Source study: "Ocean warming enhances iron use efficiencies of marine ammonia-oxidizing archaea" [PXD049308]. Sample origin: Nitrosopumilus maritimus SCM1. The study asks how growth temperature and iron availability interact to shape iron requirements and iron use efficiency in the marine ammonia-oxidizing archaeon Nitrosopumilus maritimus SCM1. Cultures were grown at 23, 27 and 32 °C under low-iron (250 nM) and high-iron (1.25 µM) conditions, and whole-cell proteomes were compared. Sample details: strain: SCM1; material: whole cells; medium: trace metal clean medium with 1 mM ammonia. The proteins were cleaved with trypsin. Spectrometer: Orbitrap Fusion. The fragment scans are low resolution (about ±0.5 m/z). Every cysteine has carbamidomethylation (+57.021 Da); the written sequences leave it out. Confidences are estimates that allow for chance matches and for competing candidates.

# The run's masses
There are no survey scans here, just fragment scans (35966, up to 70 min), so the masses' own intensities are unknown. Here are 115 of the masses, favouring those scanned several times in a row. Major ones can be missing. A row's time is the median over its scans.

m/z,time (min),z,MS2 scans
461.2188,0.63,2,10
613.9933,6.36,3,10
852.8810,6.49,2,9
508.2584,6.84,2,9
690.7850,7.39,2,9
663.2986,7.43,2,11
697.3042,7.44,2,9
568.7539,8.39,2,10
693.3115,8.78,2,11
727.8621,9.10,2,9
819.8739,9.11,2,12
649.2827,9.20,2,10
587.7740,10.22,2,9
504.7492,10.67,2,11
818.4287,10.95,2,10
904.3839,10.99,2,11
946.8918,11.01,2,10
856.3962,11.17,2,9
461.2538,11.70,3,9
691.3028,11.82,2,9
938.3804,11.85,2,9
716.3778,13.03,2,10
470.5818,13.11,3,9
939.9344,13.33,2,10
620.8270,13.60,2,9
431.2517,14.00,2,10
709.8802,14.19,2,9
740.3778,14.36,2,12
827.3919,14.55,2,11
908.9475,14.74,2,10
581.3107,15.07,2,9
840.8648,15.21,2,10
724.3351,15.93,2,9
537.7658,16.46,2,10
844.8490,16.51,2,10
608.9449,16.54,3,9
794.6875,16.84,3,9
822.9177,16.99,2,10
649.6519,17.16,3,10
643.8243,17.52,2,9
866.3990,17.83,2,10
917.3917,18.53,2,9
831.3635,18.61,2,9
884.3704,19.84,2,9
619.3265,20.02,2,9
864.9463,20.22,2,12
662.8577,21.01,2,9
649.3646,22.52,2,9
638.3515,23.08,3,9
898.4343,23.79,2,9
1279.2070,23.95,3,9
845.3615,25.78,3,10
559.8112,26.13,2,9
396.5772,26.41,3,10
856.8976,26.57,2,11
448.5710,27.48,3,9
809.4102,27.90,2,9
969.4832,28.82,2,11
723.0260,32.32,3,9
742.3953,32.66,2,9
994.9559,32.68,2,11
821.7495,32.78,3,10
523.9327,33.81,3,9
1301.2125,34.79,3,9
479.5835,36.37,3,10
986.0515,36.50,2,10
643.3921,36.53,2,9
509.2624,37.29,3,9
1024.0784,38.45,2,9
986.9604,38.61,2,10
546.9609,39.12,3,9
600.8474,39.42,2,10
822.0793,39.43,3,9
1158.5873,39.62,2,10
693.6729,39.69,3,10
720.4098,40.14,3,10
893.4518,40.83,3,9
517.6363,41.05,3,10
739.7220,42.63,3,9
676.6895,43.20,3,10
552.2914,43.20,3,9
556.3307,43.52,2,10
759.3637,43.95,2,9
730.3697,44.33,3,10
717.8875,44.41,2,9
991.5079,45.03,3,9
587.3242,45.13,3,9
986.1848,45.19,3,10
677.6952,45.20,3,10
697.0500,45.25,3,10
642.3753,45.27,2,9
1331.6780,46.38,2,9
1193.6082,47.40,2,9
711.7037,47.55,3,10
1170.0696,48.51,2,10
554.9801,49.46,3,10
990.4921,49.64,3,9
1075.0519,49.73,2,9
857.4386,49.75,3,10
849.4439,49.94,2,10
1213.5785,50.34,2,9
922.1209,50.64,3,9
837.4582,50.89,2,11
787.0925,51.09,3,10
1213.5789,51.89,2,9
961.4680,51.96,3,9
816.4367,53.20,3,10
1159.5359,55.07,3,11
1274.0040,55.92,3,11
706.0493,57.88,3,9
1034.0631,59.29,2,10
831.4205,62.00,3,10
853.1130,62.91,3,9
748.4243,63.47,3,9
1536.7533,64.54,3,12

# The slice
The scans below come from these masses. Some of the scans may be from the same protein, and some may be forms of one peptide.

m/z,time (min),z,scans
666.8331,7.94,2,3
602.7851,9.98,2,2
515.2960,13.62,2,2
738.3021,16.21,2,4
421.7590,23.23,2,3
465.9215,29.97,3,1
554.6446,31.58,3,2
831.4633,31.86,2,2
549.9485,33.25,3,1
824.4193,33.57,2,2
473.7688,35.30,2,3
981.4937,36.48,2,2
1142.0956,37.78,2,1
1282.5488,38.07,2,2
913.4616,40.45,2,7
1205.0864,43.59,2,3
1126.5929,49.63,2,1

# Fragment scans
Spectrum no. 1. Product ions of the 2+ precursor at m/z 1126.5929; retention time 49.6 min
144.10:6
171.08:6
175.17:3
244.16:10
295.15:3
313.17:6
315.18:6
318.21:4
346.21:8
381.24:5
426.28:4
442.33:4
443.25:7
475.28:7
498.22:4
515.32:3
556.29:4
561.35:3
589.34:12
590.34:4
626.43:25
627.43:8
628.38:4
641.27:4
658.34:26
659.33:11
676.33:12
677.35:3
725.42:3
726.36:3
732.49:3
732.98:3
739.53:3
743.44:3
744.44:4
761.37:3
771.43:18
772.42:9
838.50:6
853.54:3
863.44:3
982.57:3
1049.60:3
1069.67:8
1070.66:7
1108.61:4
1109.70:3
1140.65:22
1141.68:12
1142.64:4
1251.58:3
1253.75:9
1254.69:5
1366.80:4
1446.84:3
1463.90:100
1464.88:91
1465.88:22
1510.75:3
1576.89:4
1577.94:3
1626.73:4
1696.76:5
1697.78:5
Possible sequences: {"EDLLCLKKNHEEEVNLLR": 0.35}
Assignments: 175.17 y1; 443.25 a4; 498.22 y4-NH3; 515.32 y4; 626.43 b10(2+); 725.42 y6-H2O; 743.44 y6; 744.44 b6; 982.57 b8-H2O; 1251.58 b10

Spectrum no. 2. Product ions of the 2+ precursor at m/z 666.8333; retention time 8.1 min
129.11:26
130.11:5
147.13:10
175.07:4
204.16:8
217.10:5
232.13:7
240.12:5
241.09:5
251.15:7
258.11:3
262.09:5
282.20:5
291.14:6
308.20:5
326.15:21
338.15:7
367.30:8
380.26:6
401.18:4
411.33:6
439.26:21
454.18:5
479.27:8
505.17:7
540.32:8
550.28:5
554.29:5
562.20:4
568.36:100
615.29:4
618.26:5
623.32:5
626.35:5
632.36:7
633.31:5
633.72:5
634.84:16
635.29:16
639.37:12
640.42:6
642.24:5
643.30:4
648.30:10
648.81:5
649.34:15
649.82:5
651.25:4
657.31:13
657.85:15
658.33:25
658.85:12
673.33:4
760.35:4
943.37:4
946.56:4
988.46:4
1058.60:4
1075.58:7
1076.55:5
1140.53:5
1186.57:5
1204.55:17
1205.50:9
Possible sequences: {"KEEWQNNGSLK": 0.98}
Protein: Shwachman-Bodian-Diamond syndrome protein (Nmar_0430, A9A5C7)
Assignments: 129.11 y1-H2O; 147.13 y1; 240.12 b2-H2O; 241.09 b2-NH3; 258.11 b2; 615.29 y6-NH3; 632.36 y6; 657.85 precursor-H2O(2+); 673.33 a5; 760.35 y7; 946.56 y8; 1058.60 y9-NH3; 1075.58 y9; 1076.55 y9 M+1; 1204.55 y10; 1205.50 y10 M+1

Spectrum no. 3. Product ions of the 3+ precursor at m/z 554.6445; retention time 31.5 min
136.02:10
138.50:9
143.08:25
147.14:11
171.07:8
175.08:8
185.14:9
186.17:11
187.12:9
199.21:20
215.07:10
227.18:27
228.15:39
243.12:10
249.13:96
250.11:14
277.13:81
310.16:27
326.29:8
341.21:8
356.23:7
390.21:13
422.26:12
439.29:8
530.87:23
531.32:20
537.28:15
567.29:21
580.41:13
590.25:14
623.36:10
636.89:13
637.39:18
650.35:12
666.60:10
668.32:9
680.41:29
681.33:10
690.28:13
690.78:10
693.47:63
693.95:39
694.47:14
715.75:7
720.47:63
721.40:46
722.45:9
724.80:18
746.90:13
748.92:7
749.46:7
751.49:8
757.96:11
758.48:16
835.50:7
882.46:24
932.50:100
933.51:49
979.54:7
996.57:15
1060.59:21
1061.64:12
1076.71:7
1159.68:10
Possible sequences: {"FEILVKPDPALEYK": 0.99}
Protein: Shwachman-Bodian-Diamond syndrome protein (Nmar_0430, A9A5C7)
Assignments: 136.02 Imm-Y; 147.14 y1; 249.13 a2; 277.13 b2; 310.16 y2; 390.21 b3; 439.29 y3; 530.87 y9(2+); 580.41 y10(2+); 623.36 y5; 636.89 y11(2+); 693.47 y12(2+); 720.47 y6; 748.92 y13-H2O(2+); 757.96 y13(2+); 835.50 y7; 932.50 y8; 933.51 y8 M+1; 1060.59 y9; 1061.64 y9 M+1; 1159.68 y10

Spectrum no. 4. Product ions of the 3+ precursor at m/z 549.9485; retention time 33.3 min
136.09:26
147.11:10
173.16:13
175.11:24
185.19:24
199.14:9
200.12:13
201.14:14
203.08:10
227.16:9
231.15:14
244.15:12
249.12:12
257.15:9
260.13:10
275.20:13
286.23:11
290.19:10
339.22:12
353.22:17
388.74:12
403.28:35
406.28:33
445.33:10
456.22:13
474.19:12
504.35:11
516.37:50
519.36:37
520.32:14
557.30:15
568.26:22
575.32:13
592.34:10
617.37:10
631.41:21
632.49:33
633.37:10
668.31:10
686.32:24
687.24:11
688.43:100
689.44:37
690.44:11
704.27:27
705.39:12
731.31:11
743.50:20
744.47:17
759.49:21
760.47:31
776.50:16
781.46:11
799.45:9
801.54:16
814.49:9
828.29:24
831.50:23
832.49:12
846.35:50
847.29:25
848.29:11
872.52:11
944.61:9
Possible sequences: {"TEDQTEIAQIIMQK": 0.99}
Protein: Shwachman-Bodian-Diamond syndrome protein (Nmar_0430, A9A5C7)
Assignments: 147.11 y1; 231.15 b2; 275.20 y2; 406.28 y3; 456.22 b4-H2O; 474.19 b4; 519.36 y4; 520.32 y4 M+1; 557.30 b5-H2O; 575.32 b5; 632.49 y5; 633.37 y5 M+1; 686.32 b6-H2O; 704.27 b6; 705.39 b6 M+1; 743.50 y6-NH3; 760.47 y6; 814.49 y7-NH3; 831.50 y7; 832.49 y7 M+1; 944.61 y8

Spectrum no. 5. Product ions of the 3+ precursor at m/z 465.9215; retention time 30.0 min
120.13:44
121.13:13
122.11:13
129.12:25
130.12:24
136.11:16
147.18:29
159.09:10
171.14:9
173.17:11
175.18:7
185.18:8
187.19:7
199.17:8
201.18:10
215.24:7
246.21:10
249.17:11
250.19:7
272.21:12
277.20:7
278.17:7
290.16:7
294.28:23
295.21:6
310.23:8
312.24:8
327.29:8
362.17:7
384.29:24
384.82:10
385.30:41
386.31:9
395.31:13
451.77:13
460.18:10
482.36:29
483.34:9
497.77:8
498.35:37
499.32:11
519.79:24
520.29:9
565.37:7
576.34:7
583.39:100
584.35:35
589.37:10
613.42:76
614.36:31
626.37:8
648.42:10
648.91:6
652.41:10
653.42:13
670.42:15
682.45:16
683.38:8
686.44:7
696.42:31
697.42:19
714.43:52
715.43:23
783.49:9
Possible sequences: {"RLDLDTVTSTFK": 0.99}
Protein: DSBA oxidoreductase (Nmar_1670, A9A1Q1)
Assignments: 120.13 Imm-F; 129.12 a1 or y1-H2O; 147.18 y1; 277.20 y2-NH3; 294.28 y2; 385.30 b3; 386.31 b3 M+1; 395.31 y3; 460.18 precursor-H2O(3+); 482.36 y4; 483.34 y4 M+1; 498.35 b4; 499.32 b4 M+1; 565.37 y5-H2O; 583.39 y5; 584.35 y5 M+1; 613.42 b5; 614.36 b5 M+1; 682.45 y6; 683.38 y6 M+1; 696.42 b6-H2O; 714.43 b6; 715.43 b6 M+1; 783.49 y7

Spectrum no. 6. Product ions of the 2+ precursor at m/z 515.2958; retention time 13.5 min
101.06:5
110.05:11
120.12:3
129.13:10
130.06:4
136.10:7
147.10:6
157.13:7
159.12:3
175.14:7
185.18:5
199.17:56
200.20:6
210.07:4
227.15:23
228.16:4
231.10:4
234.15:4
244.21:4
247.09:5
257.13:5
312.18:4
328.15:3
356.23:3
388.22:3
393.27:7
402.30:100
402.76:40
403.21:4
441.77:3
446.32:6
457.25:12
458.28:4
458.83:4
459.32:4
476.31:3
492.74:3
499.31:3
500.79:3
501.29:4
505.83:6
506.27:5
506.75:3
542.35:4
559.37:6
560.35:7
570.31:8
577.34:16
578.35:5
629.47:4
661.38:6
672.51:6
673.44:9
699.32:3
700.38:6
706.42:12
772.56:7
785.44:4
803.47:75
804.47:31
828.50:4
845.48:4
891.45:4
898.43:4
Possible sequences: {"ILPETEISK": 0.99}
Protein: DSBA oxidoreductase (Nmar_1670, A9A1Q1)
Assignments: 129.13 y1-H2O; 147.10 y1; 199.17 a2; 227.15 b2; 234.15 y2; 402.30 y7(2+); 476.31 y4; 559.37 y5-H2O; 560.35 y5-NH3; 577.34 y5; 578.35 y5 M+1; 706.42 y6; 785.44 y7-H2O; 803.47 y7; 804.47 y7 M+1; 898.43 y8-H2O

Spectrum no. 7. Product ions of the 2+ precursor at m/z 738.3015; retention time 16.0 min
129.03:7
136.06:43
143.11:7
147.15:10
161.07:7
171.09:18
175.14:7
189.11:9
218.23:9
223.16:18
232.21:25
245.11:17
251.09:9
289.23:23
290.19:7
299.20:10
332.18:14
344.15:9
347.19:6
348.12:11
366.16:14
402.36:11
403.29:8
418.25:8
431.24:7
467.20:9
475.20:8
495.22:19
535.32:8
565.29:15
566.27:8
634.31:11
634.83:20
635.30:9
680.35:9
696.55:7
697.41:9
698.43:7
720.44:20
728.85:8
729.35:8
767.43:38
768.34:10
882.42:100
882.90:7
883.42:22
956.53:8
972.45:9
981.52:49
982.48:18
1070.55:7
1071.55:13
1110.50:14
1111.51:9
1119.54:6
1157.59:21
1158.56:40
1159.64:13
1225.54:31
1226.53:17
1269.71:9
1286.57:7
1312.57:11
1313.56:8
Possible sequences: {"YSDEVDSDFADGR": 0.99}
Protein: DSBA oxidoreductase (Nmar_1670, A9A1Q1)
Assignments: 175.14 y1; 223.16 a2; 232.21 y2; 251.09 b2; 347.19 y3; 348.12 b3-H2O; 366.16 b3; 418.25 y4; 467.20 a4; 495.22 b4; 565.29 y5; 680.35 y6; 729.35 precursor-H2O(2+); 767.43 y7; 768.34 y7 M+1; 882.42 y8; 981.52 y9; 982.48 y9 M+1; 1110.50 y10; 1225.54 y11; 1312.57 y12; 1313.56 y12 M+1

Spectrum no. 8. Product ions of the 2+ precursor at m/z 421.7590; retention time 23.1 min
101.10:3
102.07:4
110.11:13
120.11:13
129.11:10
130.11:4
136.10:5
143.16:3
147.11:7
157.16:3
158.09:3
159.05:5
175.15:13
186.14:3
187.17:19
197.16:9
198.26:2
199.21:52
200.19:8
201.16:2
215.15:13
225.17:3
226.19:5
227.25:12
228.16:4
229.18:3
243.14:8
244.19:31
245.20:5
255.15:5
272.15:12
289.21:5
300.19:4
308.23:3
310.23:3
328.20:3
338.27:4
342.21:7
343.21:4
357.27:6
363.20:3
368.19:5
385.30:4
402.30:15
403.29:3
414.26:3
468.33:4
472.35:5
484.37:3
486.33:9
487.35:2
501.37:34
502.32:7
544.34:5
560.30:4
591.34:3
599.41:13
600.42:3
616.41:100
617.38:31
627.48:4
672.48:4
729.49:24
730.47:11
Possible sequences: {"LLDVLNR": 0.90}
Protein: UvrABC system protein A (uvrA, A9A4M2)
Assignments: 157.16 y1-H2O; 175.15 y1; 199.21 a2; 227.25 b2; 272.15 y2-NH3; 289.21 y2; 342.21 b3; 385.30 y3-NH3; 402.30 y3; 403.29 y3 M+1; 484.37 y4-NH3; 501.37 y4; 502.32 y4 M+1; 599.41 y5-NH3; 600.42 y5-NH3 M+1; 616.41 y5; 617.38 y5 M+1; 729.49 y6; 730.47 y6 M+1

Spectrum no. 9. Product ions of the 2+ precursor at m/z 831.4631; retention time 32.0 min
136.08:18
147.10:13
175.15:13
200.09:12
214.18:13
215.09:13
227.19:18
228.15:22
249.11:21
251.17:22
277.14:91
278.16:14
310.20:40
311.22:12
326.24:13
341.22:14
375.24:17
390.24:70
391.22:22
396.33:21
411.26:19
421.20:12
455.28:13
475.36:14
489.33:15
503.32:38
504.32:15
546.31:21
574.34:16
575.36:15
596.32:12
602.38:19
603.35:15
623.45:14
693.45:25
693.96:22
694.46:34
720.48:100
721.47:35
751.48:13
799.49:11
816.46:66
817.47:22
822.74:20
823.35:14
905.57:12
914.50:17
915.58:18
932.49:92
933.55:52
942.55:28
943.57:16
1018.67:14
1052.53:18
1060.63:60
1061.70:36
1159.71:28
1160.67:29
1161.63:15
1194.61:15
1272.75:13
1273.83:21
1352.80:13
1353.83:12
The same neutral mass as scan 3, in a different charge state and at about the same time. Shared peaks include scan 3's y1, y2, y5, y6, y8, y9, y10 and y12(2+).
Possible sequences: {"FEILVKPDPALEYK": 0.99}
Protein: Shwachman-Bodian-Diamond syndrome protein (Nmar_0430, A9A5C7)
Assignments: 136.08 Imm-Y; 147.10 y1; 249.11 a2; 277.14 b2; 310.20 y2; 390.24 b3; 391.22 b3 M+1; 421.20 y3-H2O; 475.36 a4; 503.32 b4; 504.32 b4 M+1; 574.34 a5; 602.38 b5; 623.45 y5; 693.45 y12(2+); 720.48 y6; 721.47 y6 M+1; 799.49 a7; 822.74 precursor-H2O(2+); 914.50 y8-H2O; 932.49 y8; 933.55 y8 M+1; 942.55 b8; 943.57 b8 M+1; 1060.63 y9; 1061.70 y9 M+1; 1159.71 y10; 1272.75 y11; 1352.80 b12; 1353.83 b12 M+1

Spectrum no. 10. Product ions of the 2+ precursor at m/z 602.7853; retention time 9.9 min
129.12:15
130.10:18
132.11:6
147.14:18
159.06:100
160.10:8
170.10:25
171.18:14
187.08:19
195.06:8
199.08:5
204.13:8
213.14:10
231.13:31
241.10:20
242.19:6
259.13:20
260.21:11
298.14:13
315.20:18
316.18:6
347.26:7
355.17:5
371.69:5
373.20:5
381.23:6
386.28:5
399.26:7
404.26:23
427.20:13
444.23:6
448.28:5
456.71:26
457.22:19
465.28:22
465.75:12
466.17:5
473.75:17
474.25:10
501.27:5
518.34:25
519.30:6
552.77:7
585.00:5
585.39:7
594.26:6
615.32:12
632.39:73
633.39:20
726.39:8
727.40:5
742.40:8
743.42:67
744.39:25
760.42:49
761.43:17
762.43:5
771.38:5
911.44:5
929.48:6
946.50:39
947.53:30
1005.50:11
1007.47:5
Against scan 2, the neutral mass is about 128.10 Da lighter. Shared peaks include that scan's y1, y6, y7 and y8.
Possible sequences: {"EEWQNNGSLK": 0.99}
Protein: Shwachman-Bodian-Diamond syndrome protein (Nmar_0430, A9A5C7)
Assignments: 129.12 y1-H2O; 130.10 y1-NH3; 147.14 y1; 159.06 Imm-W; 231.13 a2; 241.10 b2-H2O; 259.13 b2; 260.21 y2; 347.26 y3; 386.28 y4-H2O; 404.26 y4; 427.20 b3-H2O; 473.75 y8(2+); 501.27 y5-NH3; 518.34 y5; 519.30 y5 M+1; 615.32 y6-NH3; 632.39 y6; 633.39 y6 M+1; 742.40 y7-H2O; 743.42 y7-NH3; 744.39 y7-NH3 M+1; 760.42 y7; 761.43 y7 M+1; 929.48 y8-NH3; 946.50 y8; 947.53 y8 M+1

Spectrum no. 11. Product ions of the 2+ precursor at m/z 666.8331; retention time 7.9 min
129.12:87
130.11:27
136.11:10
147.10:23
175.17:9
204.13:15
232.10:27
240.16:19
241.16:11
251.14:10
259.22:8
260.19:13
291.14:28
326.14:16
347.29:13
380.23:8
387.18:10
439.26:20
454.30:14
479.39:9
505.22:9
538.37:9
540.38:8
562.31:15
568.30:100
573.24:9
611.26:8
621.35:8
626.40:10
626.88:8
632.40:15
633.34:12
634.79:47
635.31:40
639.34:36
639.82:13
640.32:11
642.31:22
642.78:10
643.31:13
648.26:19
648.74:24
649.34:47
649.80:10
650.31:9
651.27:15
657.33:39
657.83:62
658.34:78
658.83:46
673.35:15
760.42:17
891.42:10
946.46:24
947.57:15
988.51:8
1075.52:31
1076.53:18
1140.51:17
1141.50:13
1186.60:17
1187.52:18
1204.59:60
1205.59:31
The same precursor as scan 2 and at about the same time. Recurring here: scan 2's y1, y6, y7, y8, y9 and y10.
Possible sequences: {"KEEWQNNGSLK": 0.99}
Protein: Shwachman-Bodian-Diamond syndrome protein (Nmar_0430, A9A5C7)
Assignments: 129.12 y1-H2O; 147.10 y1; 240.16 b2-H2O; 259.22 y5(2+); 260.19 y2; 347.29 y3; 387.18 b3; 538.37 y9(2+); 573.24 b4; 632.40 y6; 657.83 precursor-H2O(2+); 760.42 y7; 946.46 y8; 947.57 y8 M+1; 1075.52 y9; 1076.53 y9 M+1; 1186.60 b10; 1187.52 y10-NH3; 1204.59 y10; 1205.59 y10 M+1

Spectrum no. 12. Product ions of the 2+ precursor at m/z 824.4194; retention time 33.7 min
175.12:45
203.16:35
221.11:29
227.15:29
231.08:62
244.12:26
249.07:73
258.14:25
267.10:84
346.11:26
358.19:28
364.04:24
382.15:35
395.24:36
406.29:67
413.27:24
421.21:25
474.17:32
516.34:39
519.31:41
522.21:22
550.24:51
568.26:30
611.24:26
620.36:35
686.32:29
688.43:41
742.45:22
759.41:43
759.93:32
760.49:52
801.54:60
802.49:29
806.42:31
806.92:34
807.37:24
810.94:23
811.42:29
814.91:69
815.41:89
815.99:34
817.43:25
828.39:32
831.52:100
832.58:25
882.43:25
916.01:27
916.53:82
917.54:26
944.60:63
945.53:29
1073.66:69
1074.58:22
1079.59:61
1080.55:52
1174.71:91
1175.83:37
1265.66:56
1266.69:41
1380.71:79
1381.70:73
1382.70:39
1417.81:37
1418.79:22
Same neutral mass as scan 4, at another charge and at about the same time. Recurring here: scan 4's b2, b4, y3, y4, y6, y7 and y8.
Possible sequences: {"TEDQTEIAQIIMQK": 0.99}
Protein: Shwachman-Bodian-Diamond syndrome protein (Nmar_0430, A9A5C7)
Assignments: 203.16 a2; 231.08 b2; 258.14 y2-NH3; 346.11 b3; 406.29 y3; 474.17 b4; 519.31 y4; 686.32 b6-H2O; 742.45 y6-H2O; 760.49 y6; 815.41 precursor-H2O(2+); 817.43 b7; 831.52 y7; 832.58 y7 M+1; 944.60 y8; 945.53 y8 M+1; 1073.66 y9; 1074.58 y9 M+1; 1174.71 y10; 1175.83 y10 M+1; 1417.81 y12; 1418.79 y12 M+1

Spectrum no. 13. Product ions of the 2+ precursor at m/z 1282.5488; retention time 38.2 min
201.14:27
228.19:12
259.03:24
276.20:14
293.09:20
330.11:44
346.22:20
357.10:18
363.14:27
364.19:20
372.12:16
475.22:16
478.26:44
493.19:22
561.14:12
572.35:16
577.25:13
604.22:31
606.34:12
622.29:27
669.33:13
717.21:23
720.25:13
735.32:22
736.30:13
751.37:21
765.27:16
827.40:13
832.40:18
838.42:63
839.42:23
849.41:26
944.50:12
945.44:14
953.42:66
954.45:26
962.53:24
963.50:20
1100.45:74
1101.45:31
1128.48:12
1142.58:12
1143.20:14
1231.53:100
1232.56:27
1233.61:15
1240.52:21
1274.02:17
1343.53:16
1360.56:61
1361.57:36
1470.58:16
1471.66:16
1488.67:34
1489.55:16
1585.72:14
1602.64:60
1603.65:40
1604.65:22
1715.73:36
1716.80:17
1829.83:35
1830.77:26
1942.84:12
Possible sequences: {"EYAEELNLNQEMFDSCLDSEK": 0.99}
Protein: DSBA oxidoreductase (Nmar_1670, A9A1Q1)
Assignments: 276.20 y2; 293.09 b2; 346.22 b3-H2O or y3-NH3; 363.14 y3; 364.19 b3; 475.22 b4-H2O; 478.26 y4; 493.19 b4; 604.22 b5-H2O; 622.29 b5; 717.21 b6-H2O; 735.32 b6; 736.30 b6 M+1; 751.37 y6; 832.40 b7-NH3; 838.42 y7; 839.42 y7 M+1; 849.41 b7; 944.50 b8-H2O; 945.44 b8-NH3; 953.42 y8; 954.45 y8 M+1; 962.53 b8; 1100.45 y9; 1101.45 y9 M+1; 1231.53 y10; 1232.56 y10 M+1; 1343.53 y11-NH3; 1360.56 y11; 1361.57 y11 M+1; 1470.58 y12-H2O; 1471.66 y12-NH3; 1488.67 y12; 1489.55 y12 M+1; 1585.72 y13-NH3; 1602.64 y13; 1603.65 y13 M+1; 1715.73 y14; 1716.80 y14 M+1; 1829.83 y15; 1830.77 y15 M+1; 1942.84 y16

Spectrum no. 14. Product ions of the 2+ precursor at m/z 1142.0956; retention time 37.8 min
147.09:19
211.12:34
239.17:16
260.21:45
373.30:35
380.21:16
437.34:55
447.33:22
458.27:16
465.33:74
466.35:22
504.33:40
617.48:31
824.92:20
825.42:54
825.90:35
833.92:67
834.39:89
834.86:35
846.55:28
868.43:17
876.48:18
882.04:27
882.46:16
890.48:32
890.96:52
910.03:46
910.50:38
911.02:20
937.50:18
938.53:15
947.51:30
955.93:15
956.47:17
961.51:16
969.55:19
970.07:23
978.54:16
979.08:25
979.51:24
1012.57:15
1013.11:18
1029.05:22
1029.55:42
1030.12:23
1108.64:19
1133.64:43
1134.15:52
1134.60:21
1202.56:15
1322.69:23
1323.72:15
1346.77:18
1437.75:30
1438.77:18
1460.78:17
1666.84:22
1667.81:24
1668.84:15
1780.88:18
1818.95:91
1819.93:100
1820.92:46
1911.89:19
Possible sequences: {"IITHPNFNGNTLDNDIMLIK": 0.99}
Protein: Trypsin (P00761, Sus scrofa), a common contaminant
Assignments: 147.09 y1; 260.21 y2; 373.30 y3; 437.34 a4; 447.33 b4-H2O; 465.33 b4; 466.35 b4 M+1; 504.33 y4; 617.48 y5; 834.39 b15(2+); 846.55 y7; 890.48 b16(2+); 910.03 y16(2+); 937.50 b8; 961.51 y8; 969.55 y17-H2O(2+); 978.54 y17(2+); 1012.57 b18(2+); 1029.05 y18(2+); 1108.64 b10; 1322.69 b12; 1323.72 b12 M+1; 1346.77 y12; 1437.75 b13; 1438.77 b13 M+1; 1460.78 y13; 1666.84 b15; 1667.81 b15 M+1; 1818.95 y16; 1819.93 y16 M+1

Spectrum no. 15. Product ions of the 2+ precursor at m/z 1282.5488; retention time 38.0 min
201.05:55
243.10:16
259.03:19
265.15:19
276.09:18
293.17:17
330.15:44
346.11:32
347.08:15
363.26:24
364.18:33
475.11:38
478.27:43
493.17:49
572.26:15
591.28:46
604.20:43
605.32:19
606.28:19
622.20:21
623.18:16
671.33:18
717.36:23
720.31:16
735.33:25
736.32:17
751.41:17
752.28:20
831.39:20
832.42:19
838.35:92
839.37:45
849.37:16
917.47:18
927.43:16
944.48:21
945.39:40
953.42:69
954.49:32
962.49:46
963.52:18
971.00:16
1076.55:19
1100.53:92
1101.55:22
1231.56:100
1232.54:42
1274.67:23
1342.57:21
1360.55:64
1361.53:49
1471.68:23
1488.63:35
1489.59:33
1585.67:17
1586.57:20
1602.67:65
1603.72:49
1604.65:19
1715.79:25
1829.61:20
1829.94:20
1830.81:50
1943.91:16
Same precursor as scan 13 and at about the same time. Shared peaks include that scan's y8, y9, y10, y11, y12, y13, y14 and y15.
Possible sequences: {"EYAEELNLNQEMFDSCLDSEK": 0.99}
Protein: DSBA oxidoreductase (Nmar_1670, A9A1Q1)
Assignments: 265.15 a2; 276.09 y2; 293.17 b2; 363.26 y3; 364.18 b3; 475.11 b4-H2O; 478.27 y4; 493.17 b4; 591.28 y5; 604.20 b5-H2O; 605.32 b5-H2O M+1; 622.20 b5; 717.36 b6-H2O; 735.33 b6; 751.41 y6; 831.39 b7-H2O; 838.35 y7; 839.37 y7 M+1; 849.37 b7; 944.48 b8-H2O; 945.39 b8-NH3; 953.42 y8; 954.49 y8 M+1; 962.49 b8; 963.52 b8 M+1; 1076.55 b9; 1100.53 y9; 1101.55 y9 M+1; 1231.56 y10; 1232.54 y10 M+1; 1342.57 y11-H2O; 1360.55 y11; 1361.53 y11 M+1; 1471.68 y12-NH3; 1488.63 y12; 1489.59 y12 M+1; 1585.67 y13-NH3; 1586.57 y13-NH3 M+1; 1602.67 y13; 1603.72 y13 M+1; 1715.79 y14; 1829.94 y15

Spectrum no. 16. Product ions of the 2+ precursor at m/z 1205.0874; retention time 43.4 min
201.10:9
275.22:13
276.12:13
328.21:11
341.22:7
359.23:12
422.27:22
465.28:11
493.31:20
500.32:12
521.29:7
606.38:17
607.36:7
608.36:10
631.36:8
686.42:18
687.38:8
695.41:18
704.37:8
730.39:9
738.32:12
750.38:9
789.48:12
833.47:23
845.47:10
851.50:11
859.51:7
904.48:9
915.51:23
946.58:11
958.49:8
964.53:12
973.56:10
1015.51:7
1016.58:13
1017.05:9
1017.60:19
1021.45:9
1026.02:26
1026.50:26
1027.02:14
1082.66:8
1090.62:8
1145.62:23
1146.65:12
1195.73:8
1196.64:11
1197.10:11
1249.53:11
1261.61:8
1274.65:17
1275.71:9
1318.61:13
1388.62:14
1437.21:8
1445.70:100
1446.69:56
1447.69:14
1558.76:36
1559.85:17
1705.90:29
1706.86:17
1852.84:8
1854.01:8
Possible sequences: {"ISGTPTFFIGNEETGYSSVFGAK": 0.99}
Protein: DSBA oxidoreductase (Nmar_1670, A9A1Q1)
Assignments: 201.10 b2; 275.22 y3; 341.22 b4-H2O; 359.23 b4; 422.27 y4; 521.29 y5; 608.36 y6; 686.42 b7-H2O; 695.41 y7; 704.37 b7; 833.47 b8-H2O; 851.50 b8; 915.51 y9; 946.58 b9-H2O; 964.53 b9; 1016.58 y10; 1017.05 y19-H2O(2+); 1021.45 b10; 1026.02 y19(2+); 1145.62 y11; 1146.65 y11 M+1; 1274.65 y12; 1275.71 y12 M+1; 1388.62 y13; 1445.70 y14; 1446.69 y14 M+1; 1558.76 y15; 1559.85 y15 M+1; 1705.90 y16; 1706.86 y16 M+1; 1852.84 y17; 1854.01 y17 M+1

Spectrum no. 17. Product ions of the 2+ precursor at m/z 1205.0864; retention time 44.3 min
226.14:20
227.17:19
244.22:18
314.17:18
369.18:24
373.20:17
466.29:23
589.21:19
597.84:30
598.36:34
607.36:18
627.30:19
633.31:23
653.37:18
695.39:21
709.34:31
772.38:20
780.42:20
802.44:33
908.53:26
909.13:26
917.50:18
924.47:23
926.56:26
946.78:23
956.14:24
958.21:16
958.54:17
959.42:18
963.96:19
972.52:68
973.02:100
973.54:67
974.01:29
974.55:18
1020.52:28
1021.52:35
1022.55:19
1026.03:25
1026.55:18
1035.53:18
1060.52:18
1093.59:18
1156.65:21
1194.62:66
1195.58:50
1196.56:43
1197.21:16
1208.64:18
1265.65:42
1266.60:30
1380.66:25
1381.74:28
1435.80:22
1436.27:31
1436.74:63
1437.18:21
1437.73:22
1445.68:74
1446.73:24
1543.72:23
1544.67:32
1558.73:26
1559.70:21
Same precursor as scan 16. Shared peaks include scan 16's b10, y7, y14, y15 and y19(2+).
Possible sequences: {"ISGTPTFFIGNEETGYSSVFGAK": 0.90}
Protein: DSBA oxidoreductase (Nmar_1670, A9A1Q1)
Assignments: 695.39 y7; 1021.52 b10; 1022.55 b10 M+1; 1026.03 y19(2+); 1445.68 y14; 1446.73 y14 M+1; 1558.73 y15; 1559.70 y15 M+1

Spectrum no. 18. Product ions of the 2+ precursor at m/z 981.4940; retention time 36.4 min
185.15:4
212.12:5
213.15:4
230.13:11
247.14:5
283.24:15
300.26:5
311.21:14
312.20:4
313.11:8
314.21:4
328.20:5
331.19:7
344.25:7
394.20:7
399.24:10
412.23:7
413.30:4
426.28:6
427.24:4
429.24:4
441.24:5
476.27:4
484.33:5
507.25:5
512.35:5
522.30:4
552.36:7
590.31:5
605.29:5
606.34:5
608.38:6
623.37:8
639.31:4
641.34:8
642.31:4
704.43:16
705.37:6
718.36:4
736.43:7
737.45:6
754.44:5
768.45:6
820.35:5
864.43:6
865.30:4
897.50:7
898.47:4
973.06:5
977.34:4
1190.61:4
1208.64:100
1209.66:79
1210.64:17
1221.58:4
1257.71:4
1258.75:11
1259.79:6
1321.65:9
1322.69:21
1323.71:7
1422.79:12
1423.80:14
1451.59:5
Possible sequences: {"FYTQTLPTLESEYIEK": 0.99}
Protein: DSBA oxidoreductase (Nmar_1670, A9A1Q1)
Assignments: 283.24 a2; 311.21 b2; 394.20 b3-H2O; 412.23 b3; 512.35 a4; 522.30 b4-H2O; 552.36 y4; 623.37 b5-H2O; 641.34 b5; 642.31 b5 M+1; 736.43 b6-H2O; 754.44 b6; 768.45 y6; 897.50 y7; 898.47 y7 M+1; 1190.61 y10-H2O; 1208.64 y10; 1209.66 y10 M+1; 1321.65 y11; 1422.79 y12

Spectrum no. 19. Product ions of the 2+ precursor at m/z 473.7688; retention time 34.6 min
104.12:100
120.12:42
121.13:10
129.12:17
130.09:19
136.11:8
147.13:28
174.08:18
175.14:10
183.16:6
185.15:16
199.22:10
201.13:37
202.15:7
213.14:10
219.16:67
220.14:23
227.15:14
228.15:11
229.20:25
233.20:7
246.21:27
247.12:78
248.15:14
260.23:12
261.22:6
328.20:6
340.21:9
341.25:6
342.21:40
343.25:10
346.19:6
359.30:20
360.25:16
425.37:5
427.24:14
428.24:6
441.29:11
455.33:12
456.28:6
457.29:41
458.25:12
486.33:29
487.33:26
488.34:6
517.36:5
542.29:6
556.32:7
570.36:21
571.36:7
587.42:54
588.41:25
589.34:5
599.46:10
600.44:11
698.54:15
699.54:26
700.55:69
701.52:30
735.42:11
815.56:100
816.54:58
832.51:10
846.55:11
Possible sequences: {"MDIIDIVK": 0.99}
Protein: DSBA oxidoreductase (Nmar_1670, A9A1Q1)
Assignments: 129.12 y1-H2O; 130.09 y1-NH3; 147.13 y1; 219.16 a2; 229.20 y2-NH3 or b2-H2O; 246.21 y2; 247.12 b2; 342.21 b3-H2O; 359.30 y3; 360.25 b3; 455.33 b4-H2O; 457.29 y4-NH3; 458.25 y4-NH3 M+1; 570.36 y5-NH3 or b5-H2O; 587.42 y5; 700.55 y6; 701.52 y6 M+1; 815.56 y7; 816.54 y7 M+1

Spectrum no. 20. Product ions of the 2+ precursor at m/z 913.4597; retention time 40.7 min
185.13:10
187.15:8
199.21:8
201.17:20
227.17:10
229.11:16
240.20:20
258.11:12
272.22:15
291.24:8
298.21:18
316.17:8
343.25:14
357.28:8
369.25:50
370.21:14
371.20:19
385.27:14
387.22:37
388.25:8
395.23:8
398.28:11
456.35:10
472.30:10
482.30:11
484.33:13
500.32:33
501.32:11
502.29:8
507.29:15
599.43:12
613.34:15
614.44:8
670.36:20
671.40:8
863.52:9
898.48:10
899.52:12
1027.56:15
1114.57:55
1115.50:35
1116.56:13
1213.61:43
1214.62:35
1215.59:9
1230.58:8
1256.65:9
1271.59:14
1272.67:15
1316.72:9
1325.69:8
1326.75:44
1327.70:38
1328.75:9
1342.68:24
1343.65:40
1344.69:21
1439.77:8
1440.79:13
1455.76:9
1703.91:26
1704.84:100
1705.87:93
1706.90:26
Possible sequences: {"DISAILVSEDIYTDSGK": 0.99}
Protein: Shwachman-Bodian-Diamond syndrome protein (Nmar_0430, A9A5C7)
Assignments: 187.15 y2-NH3; 201.17 a2; 229.11 b2; 291.24 y3; 298.21 b3-H2O; 316.17 b3; 369.25 b4-H2O; 370.21 b4-H2O M+1; 387.22 b4; 472.30 a5; 482.30 b5-H2O; 500.32 b5; 501.32 b5 M+1; 507.29 y5; 613.34 b6; 670.36 y6; 671.40 y6 M+1; 898.48 y8; 1027.56 y9; 1114.57 y10; 1115.50 y10 M+1; 1213.61 y11; 1214.62 y11 M+1; 1326.75 y12; 1327.70 y12 M+1; 1439.77 y13

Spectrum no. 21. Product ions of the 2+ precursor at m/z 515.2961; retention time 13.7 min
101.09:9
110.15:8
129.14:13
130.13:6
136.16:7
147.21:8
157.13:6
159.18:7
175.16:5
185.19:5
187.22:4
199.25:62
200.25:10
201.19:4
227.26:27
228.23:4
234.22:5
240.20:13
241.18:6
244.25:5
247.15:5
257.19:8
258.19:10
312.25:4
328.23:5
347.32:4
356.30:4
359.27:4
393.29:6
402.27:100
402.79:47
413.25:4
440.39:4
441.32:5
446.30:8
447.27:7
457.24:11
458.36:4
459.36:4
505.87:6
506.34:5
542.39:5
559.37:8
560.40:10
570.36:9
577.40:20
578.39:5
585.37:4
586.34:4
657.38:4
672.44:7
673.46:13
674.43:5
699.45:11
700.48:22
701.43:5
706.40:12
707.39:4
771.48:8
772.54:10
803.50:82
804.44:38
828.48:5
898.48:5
The same precursor as scan 6 and at about the same time. The peaks in common include that scan's b2, y1, y2, y5, y6, y7 and y7(2+).
Possible sequences: {"ILPETEISK": 0.99}
Protein: DSBA oxidoreductase (Nmar_1670, A9A1Q1)
Assignments: 129.14 y1-H2O; 147.21 y1; 199.25 a2; 227.26 b2; 234.22 y2; 347.32 y3; 402.27 y7(2+); 506.34 precursor-H2O(2+); 559.37 y5-H2O; 560.40 y5-NH3; 577.40 y5; 578.39 y5 M+1; 706.40 y6; 707.39 y6 M+1; 803.50 y7; 804.44 y7 M+1; 898.48 y8-H2O

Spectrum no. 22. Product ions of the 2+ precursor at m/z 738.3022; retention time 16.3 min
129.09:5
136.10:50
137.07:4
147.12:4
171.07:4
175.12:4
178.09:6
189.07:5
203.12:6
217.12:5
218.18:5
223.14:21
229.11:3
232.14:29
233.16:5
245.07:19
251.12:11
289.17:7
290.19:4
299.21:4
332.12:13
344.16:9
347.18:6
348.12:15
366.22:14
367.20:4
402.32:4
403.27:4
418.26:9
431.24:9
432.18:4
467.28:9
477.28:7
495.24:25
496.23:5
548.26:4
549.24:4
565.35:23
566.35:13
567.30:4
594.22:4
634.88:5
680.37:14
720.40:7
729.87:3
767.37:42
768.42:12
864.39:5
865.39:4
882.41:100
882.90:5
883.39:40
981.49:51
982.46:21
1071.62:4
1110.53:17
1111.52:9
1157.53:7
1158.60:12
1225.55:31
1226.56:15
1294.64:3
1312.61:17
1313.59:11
The same precursor as scan 7 and at about the same time. The peaks in common include scan 7's y5, y6, y7, y8, y9, y10, y11 and y12.
Possible sequences: {"YSDEVDSDFADGR": 0.99}
Protein: DSBA oxidoreductase (Nmar_1670, A9A1Q1)
Assignments: 175.12 y1; 223.14 a2; 232.14 y2; 251.12 b2; 347.18 y3; 348.12 b3-H2O; 366.22 b3; 367.20 b3 M+1; 418.26 y4; 467.28 a4; 477.28 b4-H2O; 495.24 b4; 496.23 b4 M+1; 548.26 y5-NH3; 565.35 y5; 594.22 b5; 680.37 y6; 767.37 y7; 768.42 y7 M+1; 864.39 y8-H2O; 882.41 y8; 981.49 y9; 982.46 y9 M+1; 1110.53 y10; 1225.55 y11; 1226.56 y11 M+1; 1294.64 y12-H2O; 1312.61 y12; 1313.59 y12 M+1

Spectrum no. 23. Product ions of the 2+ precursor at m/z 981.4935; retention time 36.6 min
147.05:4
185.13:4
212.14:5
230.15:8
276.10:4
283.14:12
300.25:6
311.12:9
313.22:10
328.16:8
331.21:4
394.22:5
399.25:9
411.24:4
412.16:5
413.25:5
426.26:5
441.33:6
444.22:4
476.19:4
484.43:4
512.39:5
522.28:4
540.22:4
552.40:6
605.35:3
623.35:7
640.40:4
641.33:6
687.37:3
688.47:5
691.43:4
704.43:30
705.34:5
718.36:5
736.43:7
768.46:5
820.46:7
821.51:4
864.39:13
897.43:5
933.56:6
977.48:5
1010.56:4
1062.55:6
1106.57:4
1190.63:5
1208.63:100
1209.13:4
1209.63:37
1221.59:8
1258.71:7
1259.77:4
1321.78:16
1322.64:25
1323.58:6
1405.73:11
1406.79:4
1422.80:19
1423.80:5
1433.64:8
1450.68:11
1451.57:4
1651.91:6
The same precursor as scan 18 and at about the same time. Recurring here: that scan's b3, b5, y4, y6, y7, y10, y11 and y12.
Possible sequences: {"FYTQTLPTLESEYIEK": 0.99}
Protein: DSBA oxidoreductase (Nmar_1670, A9A1Q1)
Assignments: 147.05 y1; 276.10 y2; 283.14 a2; 311.12 b2; 394.22 b3-H2O; 412.16 b3; 512.39 a4; 522.28 b4-H2O; 540.22 b4; 552.40 y4; 623.35 b5-H2O; 641.33 b5; 736.43 b6-H2O; 768.46 y6; 897.43 y7; 1010.56 y8; 1190.63 y10-H2O; 1208.63 y10; 1321.78 y11; 1405.73 y12-NH3; 1406.79 y12-NH3 M+1; 1422.80 y12; 1423.80 y12 M+1; 1651.91 y14

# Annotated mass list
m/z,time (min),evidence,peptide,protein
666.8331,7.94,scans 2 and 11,KEEWQNNGSLK,Shwachman-Bodian-Diamond syndrome protein (A9A5C7)
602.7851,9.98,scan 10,EEWQNNGSLK,Shwachman-Bodian-Diamond syndrome protein (A9A5C7)
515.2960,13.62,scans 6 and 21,ILPETEISK,DSBA oxidoreductase (A9A1Q1)
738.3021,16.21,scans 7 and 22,YSDEVDSDFADGR,DSBA oxidoreductase (A9A1Q1)
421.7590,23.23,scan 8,LLDVLNR,uvrA
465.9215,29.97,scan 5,RLDLDTVTSTFK,DSBA oxidoreductase (A9A1Q1)
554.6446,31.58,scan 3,FEILVKPDPALEYK,Shwachman-Bodian-Diamond syndrome protein (A9A5C7)
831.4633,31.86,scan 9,FEILVKPDPALEYK,Shwachman-Bodian-Diamond syndrome protein (A9A5C7)
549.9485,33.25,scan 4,TEDQTEIAQIIMQK,Shwachman-Bodian-Diamond syndrome protein (A9A5C7)
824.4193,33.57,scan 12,TEDQTEIAQIIMQK,Shwachman-Bodian-Diamond syndrome protein (A9A5C7)
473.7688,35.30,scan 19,MDIIDIVK,DSBA oxidoreductase (A9A1Q1)
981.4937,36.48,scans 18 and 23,FYTQTLPTLESEYIEK,DSBA oxidoreductase (A9A1Q1)
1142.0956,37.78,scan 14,IITHPNFNGNTLDNDIMLIK,"Trypsin (P00761) of Sus scrofa, a contaminant"
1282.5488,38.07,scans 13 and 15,EYAEELNLNQEMFDSCLDSEK,DSBA oxidoreductase (A9A1Q1)
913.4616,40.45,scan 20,DISAILVSEDIYTDSGK,Shwachman-Bodian-Diamond syndrome protein (A9A5C7)
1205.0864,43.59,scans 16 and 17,ISGTPTFFIGNEETGYSSVFGAK,DSBA oxidoreductase (A9A1Q1)
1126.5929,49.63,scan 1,EDLLCLKKNHEEEVNLLR (only a guess),-

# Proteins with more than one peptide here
- Scans 2, 3, 4, 9, 10, 11, 12 and 20: 5 peptides of Shwachman-Bodian-Diamond syndrome protein (Nmar_0430, A9A5C7). These scans cover residues 16-29, 35-51, 66-79 and 187-197 of its 228 residues.
- Scans 5, 6, 7, 13, 15, 16, 17, 18, 19, 21, 22 and 23: 7 peptides of DSBA oxidoreductase (Nmar_1670, A9A1Q1). These scans cover residues 1-8, 49-57, 86-101, 151-196 and 200-222 of its 240 residues.